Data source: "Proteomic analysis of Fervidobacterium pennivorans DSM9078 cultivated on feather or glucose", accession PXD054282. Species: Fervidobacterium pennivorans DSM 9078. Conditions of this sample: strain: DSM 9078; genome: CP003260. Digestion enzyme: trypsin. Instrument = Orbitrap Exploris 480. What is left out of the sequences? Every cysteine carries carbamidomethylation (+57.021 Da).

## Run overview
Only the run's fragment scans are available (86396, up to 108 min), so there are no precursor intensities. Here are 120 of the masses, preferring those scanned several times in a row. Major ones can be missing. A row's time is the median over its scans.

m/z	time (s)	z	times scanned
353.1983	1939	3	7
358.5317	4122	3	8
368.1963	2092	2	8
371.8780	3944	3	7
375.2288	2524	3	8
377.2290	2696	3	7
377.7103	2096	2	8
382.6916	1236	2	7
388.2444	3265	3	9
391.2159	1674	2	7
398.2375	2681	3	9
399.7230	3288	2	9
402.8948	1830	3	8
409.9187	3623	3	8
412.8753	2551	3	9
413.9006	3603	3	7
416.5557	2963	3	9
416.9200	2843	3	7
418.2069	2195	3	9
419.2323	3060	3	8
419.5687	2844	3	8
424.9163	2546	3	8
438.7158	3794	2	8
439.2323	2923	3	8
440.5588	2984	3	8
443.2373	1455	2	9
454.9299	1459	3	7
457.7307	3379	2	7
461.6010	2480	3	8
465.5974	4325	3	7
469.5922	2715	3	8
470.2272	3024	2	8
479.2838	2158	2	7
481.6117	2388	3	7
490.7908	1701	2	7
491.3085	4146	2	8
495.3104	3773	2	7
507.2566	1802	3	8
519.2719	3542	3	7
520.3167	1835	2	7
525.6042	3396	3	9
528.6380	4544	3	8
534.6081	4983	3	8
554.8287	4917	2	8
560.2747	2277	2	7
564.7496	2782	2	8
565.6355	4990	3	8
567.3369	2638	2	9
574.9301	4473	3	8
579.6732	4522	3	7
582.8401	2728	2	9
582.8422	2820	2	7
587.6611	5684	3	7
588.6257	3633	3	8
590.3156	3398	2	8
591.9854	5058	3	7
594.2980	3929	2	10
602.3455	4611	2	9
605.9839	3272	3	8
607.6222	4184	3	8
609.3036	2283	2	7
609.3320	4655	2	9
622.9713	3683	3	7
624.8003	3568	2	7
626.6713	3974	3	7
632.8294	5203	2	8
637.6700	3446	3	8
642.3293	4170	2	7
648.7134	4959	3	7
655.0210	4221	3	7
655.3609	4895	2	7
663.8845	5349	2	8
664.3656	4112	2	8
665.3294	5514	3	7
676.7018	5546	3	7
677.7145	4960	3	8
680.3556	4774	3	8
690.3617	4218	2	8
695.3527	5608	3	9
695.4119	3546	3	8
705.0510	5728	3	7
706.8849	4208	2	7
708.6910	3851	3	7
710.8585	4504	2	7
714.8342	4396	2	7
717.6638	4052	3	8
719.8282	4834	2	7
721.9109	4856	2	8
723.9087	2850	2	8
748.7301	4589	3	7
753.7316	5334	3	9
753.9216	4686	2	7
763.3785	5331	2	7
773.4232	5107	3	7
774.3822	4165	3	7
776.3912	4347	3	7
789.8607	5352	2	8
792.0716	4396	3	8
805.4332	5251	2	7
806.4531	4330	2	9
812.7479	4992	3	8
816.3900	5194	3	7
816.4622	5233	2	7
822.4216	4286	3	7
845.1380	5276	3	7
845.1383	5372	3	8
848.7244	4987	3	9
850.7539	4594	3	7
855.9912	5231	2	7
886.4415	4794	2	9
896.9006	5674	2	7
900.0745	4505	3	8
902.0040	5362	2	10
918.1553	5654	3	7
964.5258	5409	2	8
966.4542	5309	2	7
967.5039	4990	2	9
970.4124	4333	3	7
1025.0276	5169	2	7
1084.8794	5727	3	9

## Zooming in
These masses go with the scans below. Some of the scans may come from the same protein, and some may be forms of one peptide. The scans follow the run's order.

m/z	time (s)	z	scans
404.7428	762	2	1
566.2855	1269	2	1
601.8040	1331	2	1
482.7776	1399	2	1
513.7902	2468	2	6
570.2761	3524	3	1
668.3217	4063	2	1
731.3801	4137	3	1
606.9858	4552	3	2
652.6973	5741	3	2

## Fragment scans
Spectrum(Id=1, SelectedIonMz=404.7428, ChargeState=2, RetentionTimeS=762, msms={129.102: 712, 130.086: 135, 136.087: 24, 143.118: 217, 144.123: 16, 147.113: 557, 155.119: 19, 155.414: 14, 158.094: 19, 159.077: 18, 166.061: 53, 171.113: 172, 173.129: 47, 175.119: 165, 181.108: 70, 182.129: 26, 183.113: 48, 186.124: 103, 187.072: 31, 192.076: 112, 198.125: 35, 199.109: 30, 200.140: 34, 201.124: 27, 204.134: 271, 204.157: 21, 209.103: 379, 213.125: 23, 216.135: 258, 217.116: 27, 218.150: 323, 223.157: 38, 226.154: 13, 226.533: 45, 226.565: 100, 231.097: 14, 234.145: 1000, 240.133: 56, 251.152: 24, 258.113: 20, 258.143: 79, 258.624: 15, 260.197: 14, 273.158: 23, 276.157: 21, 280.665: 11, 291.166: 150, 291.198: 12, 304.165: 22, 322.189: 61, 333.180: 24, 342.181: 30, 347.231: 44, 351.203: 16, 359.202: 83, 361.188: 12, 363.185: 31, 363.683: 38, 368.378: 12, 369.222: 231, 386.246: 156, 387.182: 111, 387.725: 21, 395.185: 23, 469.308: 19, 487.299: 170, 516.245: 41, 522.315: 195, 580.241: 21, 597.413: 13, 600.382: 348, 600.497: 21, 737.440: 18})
Leading candidate: AHIKPSR
P(correct): 0.95
Annotation: 158.094 [y(1)-NH3], 175.119 [y(1)], 181.108 [a(2)], 209.103 [b(2)], 322.189 [b(3)], 342.181 [y(3)-NH3], 359.202 [y(3)], 369.222 [y(6)^2], 487.299 [y(4)], 600.382 [y(5)], 737.440 [y(6)]

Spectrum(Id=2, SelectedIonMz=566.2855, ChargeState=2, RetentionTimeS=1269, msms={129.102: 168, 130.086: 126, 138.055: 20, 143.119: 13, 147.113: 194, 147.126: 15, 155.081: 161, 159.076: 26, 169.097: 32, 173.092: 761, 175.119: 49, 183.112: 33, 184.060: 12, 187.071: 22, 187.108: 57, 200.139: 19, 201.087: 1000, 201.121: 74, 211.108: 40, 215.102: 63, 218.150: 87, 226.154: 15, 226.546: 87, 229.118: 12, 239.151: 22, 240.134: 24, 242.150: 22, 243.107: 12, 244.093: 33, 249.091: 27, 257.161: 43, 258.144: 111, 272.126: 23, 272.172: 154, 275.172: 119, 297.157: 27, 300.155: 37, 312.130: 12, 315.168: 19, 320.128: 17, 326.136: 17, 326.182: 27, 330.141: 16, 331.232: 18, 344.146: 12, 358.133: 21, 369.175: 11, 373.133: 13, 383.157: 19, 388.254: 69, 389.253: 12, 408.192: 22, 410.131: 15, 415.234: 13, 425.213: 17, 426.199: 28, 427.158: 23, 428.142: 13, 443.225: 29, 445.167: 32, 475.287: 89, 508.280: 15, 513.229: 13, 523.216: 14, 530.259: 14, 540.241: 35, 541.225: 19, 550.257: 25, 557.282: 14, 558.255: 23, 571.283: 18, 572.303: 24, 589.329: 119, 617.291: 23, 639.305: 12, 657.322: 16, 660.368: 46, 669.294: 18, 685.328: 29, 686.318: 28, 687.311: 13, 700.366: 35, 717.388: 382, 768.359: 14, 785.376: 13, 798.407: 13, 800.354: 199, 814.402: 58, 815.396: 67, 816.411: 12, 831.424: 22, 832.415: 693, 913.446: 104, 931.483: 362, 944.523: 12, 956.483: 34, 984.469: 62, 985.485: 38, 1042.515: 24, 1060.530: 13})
Leading candidate: AEVDGANSLQK
P(correct): 0.99
Annotation: 129.102 [y(1)-H2O], 130.086 [y(1)-NH3], 147.113 [y(1)], 173.092 [a(2)], 183.112 [int SL-H2O], 187.108 [int VD-CO], 201.087 [b(2)], 201.121 [int SL], 211.108 [int EV-H2O], 215.102 [int VD], 229.118 [int EV], 242.150 [int LQ], 243.107 [int GAN], 244.093 [int DGA], 257.161 [y(2)-H2O], 258.144 [y(2)-NH3], 272.126 [int VDG], 275.172 [y(2)], 297.157 [int NSL-H2O], 300.155 [b(3)], 315.168 [int NSL], 326.136 [int EVD-H2O], 330.141 [int GANS], 344.146 [int EVD], 358.133 [int DGAN], 388.254 [y(3)], 443.225 [int NSLQ], 475.287 [y(4)], 557.282 [parent-H2O^2], 572.303 [y(5)-NH3], 589.329 [y(5)], 660.368 [y(6)], 700.366 [y(7)-NH3], 717.388 [y(7)], 814.402 [y(8)-H2O], 815.396 [y(8)-NH3], 832.415 [y(8)], 931.483 [y(9)], 1042.515 [y(10)-H2O], 1060.530 [y(10)]

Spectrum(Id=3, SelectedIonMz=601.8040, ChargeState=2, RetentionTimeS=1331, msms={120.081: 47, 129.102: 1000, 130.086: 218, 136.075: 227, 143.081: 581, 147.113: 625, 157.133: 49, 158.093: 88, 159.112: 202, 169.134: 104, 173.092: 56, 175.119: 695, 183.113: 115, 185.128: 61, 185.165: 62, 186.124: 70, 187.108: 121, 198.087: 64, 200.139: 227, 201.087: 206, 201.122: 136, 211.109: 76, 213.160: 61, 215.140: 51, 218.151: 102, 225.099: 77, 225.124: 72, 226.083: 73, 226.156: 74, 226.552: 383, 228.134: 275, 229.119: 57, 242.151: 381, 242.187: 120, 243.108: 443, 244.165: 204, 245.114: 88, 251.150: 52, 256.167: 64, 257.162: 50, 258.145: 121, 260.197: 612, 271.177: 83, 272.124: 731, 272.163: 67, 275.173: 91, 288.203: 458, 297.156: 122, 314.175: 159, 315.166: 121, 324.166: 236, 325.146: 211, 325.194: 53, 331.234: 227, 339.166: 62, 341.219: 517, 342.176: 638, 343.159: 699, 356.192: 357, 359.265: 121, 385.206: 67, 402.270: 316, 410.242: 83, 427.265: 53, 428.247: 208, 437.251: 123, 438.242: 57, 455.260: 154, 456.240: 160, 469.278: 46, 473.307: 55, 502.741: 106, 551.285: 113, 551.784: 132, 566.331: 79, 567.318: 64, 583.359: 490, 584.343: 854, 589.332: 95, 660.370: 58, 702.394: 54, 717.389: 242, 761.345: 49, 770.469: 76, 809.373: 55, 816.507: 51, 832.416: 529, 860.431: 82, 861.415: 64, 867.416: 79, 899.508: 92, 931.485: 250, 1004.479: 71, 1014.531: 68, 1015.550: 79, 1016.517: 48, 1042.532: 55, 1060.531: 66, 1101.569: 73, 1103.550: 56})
Compared with scan 2, this peptide measures about 71.04 Da heavier. The peaks in common include that scan's y(1), y(2), y(5), y(6), y(7), y(8), y(9) and y(10). Moved by the same mass: scan 2's b(2) to 272.124 (b(3) here).
Leading candidate: AAEVDGANSLQK
P(correct): 0.99
Annotation: 129.102 [y(1)-H2O], 130.086 [y(1)-NH3], 143.081 [b(2)], 147.113 [y(1)], 257.162 [y(2)-H2O], 258.145 [y(2)-NH3], 272.124 [b(3)], 275.173 [y(2)], 589.332 [y(5)], 660.370 [y(6)], 717.389 [y(7)], 832.416 [y(8)], 931.485 [y(9)], 1060.531 [y(10)]

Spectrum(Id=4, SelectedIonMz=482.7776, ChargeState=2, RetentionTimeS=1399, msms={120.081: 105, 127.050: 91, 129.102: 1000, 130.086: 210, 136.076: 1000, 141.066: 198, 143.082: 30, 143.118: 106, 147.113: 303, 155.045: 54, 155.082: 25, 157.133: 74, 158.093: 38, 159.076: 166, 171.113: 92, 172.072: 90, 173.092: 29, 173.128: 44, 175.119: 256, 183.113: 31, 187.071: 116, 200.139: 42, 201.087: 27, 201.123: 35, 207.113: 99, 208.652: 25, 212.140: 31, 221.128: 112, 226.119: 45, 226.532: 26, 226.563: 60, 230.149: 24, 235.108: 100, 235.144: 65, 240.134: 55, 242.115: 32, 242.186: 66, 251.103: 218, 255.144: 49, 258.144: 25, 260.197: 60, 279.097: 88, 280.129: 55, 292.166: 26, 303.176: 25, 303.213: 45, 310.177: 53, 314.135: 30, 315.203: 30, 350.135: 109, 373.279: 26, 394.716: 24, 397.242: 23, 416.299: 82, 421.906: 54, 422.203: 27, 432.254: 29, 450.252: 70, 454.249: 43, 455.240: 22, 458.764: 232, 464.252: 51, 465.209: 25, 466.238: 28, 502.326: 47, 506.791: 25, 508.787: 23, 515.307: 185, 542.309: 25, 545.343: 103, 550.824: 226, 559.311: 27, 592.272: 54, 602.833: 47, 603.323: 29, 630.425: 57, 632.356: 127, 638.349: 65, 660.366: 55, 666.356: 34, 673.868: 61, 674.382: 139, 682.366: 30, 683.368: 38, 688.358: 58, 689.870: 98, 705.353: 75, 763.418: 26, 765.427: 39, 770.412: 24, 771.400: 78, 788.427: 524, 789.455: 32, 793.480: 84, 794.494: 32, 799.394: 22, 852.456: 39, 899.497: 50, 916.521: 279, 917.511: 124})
Leading candidate: GNYKEILK
P(correct): 0.90
Annotation: 129.102 [y(1)-H2O], 130.086 [y(1)-NH3], 136.076 [imm Y], 147.113 [y(1)], 155.045 [b(2)-NH3], 172.072 [b(2)], 242.186 [y(2)-H2O], 260.197 [y(2)], 373.279 [y(3)], 397.242 [y(6)^2], 502.326 [y(4)], 592.272 [b(5)], 630.425 [y(5)], 705.353 [b(6)], 793.480 [y(6)]

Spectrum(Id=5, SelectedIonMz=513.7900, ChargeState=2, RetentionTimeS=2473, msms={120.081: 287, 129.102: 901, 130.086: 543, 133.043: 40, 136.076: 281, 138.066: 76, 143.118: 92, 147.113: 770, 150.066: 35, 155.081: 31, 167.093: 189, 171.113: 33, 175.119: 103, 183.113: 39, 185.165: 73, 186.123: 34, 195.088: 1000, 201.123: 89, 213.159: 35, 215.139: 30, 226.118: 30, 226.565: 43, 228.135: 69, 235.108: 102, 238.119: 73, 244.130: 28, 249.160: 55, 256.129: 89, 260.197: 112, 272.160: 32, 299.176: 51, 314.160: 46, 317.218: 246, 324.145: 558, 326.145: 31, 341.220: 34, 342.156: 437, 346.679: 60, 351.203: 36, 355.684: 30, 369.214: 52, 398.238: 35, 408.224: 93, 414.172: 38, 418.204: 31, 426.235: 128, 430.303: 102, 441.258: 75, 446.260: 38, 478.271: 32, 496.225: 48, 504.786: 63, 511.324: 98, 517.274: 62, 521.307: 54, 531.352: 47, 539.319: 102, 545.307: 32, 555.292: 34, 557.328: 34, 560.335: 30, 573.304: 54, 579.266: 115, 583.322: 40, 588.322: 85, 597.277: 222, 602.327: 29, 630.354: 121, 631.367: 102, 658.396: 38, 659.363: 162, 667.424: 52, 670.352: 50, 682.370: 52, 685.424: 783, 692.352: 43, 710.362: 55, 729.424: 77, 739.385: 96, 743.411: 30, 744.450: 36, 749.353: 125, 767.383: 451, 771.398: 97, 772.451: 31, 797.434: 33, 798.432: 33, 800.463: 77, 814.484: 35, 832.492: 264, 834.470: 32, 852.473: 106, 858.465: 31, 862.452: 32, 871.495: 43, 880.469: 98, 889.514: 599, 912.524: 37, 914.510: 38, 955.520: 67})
Leading candidate: unknown
A peptide near this m/z would explain some peaks: INAVIVGADR, charge 2, m/z 514.30; its peaks: 175.119 [y(1)], 228.135 [b(2)], 398.238 [b(4)], 418.204 [y(4)], 511.324 [b(5)], 517.274 [y(5)], 630.354 [y(6)], 729.424 [y(7)], 800.463 [y(8)], 914.510 [y(9)]

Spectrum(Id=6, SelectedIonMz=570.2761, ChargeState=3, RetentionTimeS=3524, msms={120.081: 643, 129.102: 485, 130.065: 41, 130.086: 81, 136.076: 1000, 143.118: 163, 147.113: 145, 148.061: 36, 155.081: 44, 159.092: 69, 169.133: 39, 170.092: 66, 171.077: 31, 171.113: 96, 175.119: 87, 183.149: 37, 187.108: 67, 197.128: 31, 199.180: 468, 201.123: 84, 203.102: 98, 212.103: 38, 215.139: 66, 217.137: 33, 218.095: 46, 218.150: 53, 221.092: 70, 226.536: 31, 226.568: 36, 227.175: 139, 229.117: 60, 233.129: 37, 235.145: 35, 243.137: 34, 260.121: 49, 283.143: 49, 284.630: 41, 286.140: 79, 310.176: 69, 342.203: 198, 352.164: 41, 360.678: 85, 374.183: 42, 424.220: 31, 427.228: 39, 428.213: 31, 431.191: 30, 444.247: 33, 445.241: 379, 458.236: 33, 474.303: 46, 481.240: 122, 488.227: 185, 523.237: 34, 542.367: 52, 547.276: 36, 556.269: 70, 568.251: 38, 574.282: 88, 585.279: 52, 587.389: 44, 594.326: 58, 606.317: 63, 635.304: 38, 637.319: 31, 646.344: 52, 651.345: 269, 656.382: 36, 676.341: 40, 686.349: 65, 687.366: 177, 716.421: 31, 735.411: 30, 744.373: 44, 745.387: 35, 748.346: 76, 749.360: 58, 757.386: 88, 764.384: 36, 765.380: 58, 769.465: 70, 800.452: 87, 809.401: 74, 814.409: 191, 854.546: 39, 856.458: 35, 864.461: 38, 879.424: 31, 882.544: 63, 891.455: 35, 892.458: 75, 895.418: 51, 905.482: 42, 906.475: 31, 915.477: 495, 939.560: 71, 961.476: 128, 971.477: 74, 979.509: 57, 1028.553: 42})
Leading candidate: NMKNPYFYGLGNYK
P(correct): 0.99
Annotation: 120.081 [imm F], 129.102 [y(1)-H2O], 130.086 [y(1)-NH3], 136.076 [imm Y], 147.113 [y(1)], 218.095 [a(2)], 284.630 [b(5)-NH3^2], 310.176 [y(2)], 374.183 [b(3)], 424.220 [y(3)], 481.240 [y(4)], 488.227 [b(4)], 568.251 [b(5)-NH3], 585.279 [b(5)], 594.326 [y(5)], 651.345 [y(6)], 748.346 [b(6)], 814.409 [y(7)], 895.418 [b(7)], 961.476 [y(8)]

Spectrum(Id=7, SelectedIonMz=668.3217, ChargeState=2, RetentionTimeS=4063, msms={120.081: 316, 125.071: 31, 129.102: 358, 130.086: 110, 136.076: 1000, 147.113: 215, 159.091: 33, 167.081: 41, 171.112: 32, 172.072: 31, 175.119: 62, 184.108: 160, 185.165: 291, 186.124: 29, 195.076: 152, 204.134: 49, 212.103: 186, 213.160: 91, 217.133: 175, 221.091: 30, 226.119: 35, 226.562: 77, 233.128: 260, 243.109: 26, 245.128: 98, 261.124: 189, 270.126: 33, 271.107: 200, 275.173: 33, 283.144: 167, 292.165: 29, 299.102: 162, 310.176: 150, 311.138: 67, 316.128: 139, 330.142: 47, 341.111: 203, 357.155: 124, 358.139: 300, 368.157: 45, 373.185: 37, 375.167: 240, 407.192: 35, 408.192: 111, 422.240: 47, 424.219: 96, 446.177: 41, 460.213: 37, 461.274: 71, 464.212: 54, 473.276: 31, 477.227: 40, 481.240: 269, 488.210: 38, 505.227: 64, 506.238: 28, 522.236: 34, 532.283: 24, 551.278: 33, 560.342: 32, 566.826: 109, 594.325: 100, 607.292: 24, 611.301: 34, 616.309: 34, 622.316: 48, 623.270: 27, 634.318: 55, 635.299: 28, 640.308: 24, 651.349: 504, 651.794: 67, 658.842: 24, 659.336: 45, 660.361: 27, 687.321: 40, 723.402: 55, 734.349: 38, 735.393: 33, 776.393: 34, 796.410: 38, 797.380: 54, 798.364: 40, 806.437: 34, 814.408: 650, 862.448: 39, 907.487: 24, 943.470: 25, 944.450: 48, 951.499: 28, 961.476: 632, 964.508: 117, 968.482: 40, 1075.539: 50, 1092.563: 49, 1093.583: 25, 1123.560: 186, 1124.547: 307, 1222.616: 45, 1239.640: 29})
Relative to scan 6, the neutral mass is about 373.18 Da lighter. Shared peaks include that scan's y(1), y(2), y(3), y(4), y(5), y(6), y(7) and y(8). Shifted by that mass: that scan's b(5) to 212.103 (b(2) here), b(6) to 375.167 (b(3) here), b(7) to 522.236 (b(4) here).
Leading candidate: NPYFYGLGNYK
P(correct): 0.99
Annotation: 120.081 [imm F], 129.102 [y(1)-H2O], 130.086 [y(1)-NH3], 136.076 [imm Y], 147.113 [y(1)], 171.112 [int GL], 172.072 [int GN], 184.108 [a(2)], 195.076 [b(2)-NH3], 212.103 [b(2)], 221.091 [int YG], 233.128 [int PY-CO], 261.124 [int PY], 283.144 [int YF-CO], 292.165 [y(2)-H2O], 310.176 [y(2)], 311.138 [int YF], 357.155 [b(3)-H2O], 358.139 [b(3)-NH3], 368.157 [int FYG], 375.167 [b(3)], 407.192 [y(3)-NH3], 408.192 [int PYF], 424.219 [y(3)], 464.212 [y(4)-NH3], 481.240 [y(4)], 522.236 [b(4)], 594.325 [y(5)], 611.301 [y(10)^2], 634.318 [y(6)-NH3], 651.349 [y(6)], 797.380 [y(7)-NH3], 814.408 [y(7)], 944.450 [y(8)-NH3], 961.476 [y(8)], 1124.547 [y(9)]

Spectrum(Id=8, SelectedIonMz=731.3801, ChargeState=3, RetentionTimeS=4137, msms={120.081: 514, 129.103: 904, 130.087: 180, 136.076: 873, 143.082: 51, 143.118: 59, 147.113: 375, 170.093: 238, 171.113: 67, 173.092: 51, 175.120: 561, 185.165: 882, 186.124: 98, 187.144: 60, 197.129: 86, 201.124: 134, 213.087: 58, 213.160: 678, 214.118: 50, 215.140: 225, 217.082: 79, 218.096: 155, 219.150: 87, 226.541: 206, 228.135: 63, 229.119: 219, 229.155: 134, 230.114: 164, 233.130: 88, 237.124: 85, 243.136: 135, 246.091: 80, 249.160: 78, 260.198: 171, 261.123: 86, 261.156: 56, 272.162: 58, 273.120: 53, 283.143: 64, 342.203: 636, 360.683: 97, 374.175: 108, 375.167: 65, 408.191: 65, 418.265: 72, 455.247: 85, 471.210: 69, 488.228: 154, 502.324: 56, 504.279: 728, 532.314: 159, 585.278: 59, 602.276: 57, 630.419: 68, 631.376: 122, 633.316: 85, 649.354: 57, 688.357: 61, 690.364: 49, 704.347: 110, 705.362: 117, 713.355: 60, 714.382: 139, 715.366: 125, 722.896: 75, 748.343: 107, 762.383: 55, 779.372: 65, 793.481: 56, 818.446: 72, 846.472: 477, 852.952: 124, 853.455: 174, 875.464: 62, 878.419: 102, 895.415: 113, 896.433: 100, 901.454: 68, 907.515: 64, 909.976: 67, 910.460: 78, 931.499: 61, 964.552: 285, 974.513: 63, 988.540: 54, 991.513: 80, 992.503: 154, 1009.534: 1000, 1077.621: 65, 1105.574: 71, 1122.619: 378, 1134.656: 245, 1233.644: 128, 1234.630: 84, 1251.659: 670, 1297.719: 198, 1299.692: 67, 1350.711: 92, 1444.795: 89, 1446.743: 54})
Compared with scan 6, the neutral mass is about 483.31 Da heavier. Recurring here: that scan's b(4), b(5), b(6), b(7) and y(1). Moved by the same mass: that scan's y(2) to 793.481 (y(6) here), y(3) to 907.515 (y(7) here), y(4) to 964.552 (y(8) here), y(5) to 1077.621 (y(9) here), y(6) to 1134.656 (y(10) here).
Leading candidate: NMKNPYFYGLGNYKEILK
P(correct): 0.99
Annotation: 120.081 [imm F], 129.103 [y(1)-H2O], 130.087 [y(1)-NH3], 136.076 [imm Y], 147.113 [y(1)], 187.144 [y(3)^2], 218.096 [a(2)], 228.135 [int GLG], 246.091 [b(2)], 260.198 [y(2)], 375.167 [int NPY], 408.191 [int PYF], 471.210 [b(4)-NH3], 488.228 [b(4)], 502.324 [y(4)], 585.278 [b(5)], 630.419 [y(5)], 649.354 [y(11)^2], 714.382 [y(12)-NH3^2], 722.896 [y(12)^2], 748.343 [b(6)], 793.481 [y(6)], 852.952 [y(14)^2], 853.455 [y(14)^2 M+1], 895.415 [b(7)], 901.454 [y(15)-NH3^2], 907.515 [y(7)], 909.976 [y(15)^2], 964.552 [y(8)], 1077.621 [y(9)], 1134.656 [y(10)], 1297.719 [y(11)], 1444.795 [y(12)]

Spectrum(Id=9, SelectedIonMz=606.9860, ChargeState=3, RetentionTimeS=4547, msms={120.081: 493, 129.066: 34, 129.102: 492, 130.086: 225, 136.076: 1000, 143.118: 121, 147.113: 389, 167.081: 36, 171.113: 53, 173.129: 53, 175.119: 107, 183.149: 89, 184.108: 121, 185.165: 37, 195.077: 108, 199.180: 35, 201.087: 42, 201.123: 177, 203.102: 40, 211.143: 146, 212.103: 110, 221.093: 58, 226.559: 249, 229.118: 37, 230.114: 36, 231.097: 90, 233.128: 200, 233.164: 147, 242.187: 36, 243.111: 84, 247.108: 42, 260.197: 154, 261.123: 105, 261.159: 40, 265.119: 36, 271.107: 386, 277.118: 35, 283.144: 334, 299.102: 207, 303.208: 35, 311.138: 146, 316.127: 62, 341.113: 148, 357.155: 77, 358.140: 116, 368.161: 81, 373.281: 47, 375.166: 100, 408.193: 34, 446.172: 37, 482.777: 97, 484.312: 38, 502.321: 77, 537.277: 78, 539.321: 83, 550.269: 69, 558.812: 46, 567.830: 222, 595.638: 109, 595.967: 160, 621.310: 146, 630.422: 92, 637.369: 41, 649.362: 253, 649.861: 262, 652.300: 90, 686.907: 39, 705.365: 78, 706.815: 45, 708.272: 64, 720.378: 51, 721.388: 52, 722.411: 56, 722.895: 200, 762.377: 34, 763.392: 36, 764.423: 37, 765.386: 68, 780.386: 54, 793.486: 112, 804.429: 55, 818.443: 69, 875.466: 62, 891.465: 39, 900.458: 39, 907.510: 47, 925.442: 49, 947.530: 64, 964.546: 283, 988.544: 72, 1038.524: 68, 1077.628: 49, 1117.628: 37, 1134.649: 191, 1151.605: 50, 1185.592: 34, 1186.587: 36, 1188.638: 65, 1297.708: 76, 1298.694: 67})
Relative to scan 8, this peptide measures about 373.18 Da lighter. The peaks in common include that scan's y(5), y(6), y(8), y(9), y(10), y(11), y(11)^2 and y(12)^2. Moved by the same mass: that scan's b(6) to 375.166 (b(3) here).
Leading candidate: NPYFYGLGNYKEILK
P(correct): 0.99
Annotation: 120.081 [imm F], 129.102 [y(1)-H2O], 130.086 [y(1)-NH3], 136.076 [imm Y], 143.118 [int GL-CO], 147.113 [y(1)], 171.113 [int GL], 184.108 [a(2)], 195.077 [b(2)-NH3], 212.103 [b(2)], 221.093 [int YG], 233.128 [int PY-CO], 242.187 [y(2)-H2O], 260.197 [y(2)], 261.123 [int PY], 283.144 [int YF-CO], 311.138 [int YF], 357.155 [b(3)-H2O], 358.140 [b(3)-NH3], 368.161 [int FYG], 373.281 [y(3)], 375.166 [b(3)], 408.193 [int PYF], 482.777 [y(8)^2], 484.312 [y(4)-H2O], 502.321 [y(4)], 539.321 [y(9)^2], 567.830 [y(10)^2], 630.422 [y(5)], 649.362 [y(11)^2], 649.861 [y(11)^2 M+1], 722.895 [y(12)^2], 780.386 [b(13)^2], 793.486 [y(6)], 804.429 [y(13)^2], 964.546 [y(8)], 1077.628 [y(9)], 1117.628 [y(10)-NH3], 1134.649 [y(10)], 1297.708 [y(11)]

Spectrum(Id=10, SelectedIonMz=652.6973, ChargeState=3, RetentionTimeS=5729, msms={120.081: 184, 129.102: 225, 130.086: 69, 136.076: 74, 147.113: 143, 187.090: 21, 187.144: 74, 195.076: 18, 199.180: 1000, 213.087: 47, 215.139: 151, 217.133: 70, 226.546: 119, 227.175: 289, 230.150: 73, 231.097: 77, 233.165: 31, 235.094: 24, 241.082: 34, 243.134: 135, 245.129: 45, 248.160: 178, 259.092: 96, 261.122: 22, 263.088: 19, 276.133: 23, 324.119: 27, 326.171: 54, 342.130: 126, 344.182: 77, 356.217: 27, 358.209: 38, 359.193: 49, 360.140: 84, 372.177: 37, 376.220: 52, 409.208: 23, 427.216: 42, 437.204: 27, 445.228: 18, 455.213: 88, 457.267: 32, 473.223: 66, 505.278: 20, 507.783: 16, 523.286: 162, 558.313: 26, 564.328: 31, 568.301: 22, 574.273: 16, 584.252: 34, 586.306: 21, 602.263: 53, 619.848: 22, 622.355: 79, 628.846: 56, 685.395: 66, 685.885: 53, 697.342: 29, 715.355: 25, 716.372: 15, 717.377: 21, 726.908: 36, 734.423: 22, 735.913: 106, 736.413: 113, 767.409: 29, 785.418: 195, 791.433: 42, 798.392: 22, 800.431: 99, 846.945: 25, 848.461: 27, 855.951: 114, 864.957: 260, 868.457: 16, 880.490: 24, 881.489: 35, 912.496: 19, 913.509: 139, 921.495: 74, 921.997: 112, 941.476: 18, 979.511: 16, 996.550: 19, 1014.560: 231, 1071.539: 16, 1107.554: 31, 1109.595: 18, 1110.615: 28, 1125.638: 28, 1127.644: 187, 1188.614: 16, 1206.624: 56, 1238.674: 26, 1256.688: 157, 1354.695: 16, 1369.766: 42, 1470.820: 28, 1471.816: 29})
Leading candidate: no reliable match
A peptide near this m/z would explain some peaks: LLEETLELTKYVFQTK, charge 3, m/z 652.36; its peaks: 147.113 [y(1)], 227.175 [b(2)], 248.160 [y(2)], 356.217 [b(3)], 376.220 [y(3)], 523.286 [y(4)], 586.306 [b(5)], 622.355 [y(5)], 785.418 [y(6)], 913.509 [y(7)], 1014.560 [y(8)], 1127.644 [y(9)], 1256.688 [y(10)], 1369.766 [y(11)], 1470.820 [y(12)]

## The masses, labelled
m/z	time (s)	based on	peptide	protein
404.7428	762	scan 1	AHIKPSR	Carbohydrate ABC transporter membrane protein 1, CUT1 family (H9UA02)
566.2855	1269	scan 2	AEVDGANSLQK	Carbohydrate ABC transporter membrane protein 1, CUT1 family (H9UA02)
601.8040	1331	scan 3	AAEVDGANSLQK	Carbohydrate ABC transporter membrane protein 1, CUT1 family (H9UA02)
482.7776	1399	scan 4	GNYKEILK	Carbohydrate ABC transporter membrane protein 1, CUT1 family (H9UA02)
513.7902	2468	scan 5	unlabelled	-
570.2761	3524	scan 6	NMKNPYFYGLGNYK	Carbohydrate ABC transporter membrane protein 1, CUT1 family (H9UA02)
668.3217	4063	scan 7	NPYFYGLGNYK	Carbohydrate ABC transporter membrane protein 1, CUT1 family (H9UA02)
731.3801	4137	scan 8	NMKNPYFYGLGNYKEILK	Carbohydrate ABC transporter membrane protein 1, CUT1 family (H9UA02)
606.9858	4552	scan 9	NPYFYGLGNYKEILK	Carbohydrate ABC transporter membrane protein 1, CUT1 family (H9UA02)
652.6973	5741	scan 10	unlabelled	-

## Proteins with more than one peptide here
- Scans 1, 2, 3, 4, 6, 7, 8 and 9: 8 peptides of Carbohydrate ABC transporter membrane protein 1, CUT1 family (Ferpe_0194, H9UA02). These scans cover residues 4-10, 51-68 and 335-346 of its 442 residues.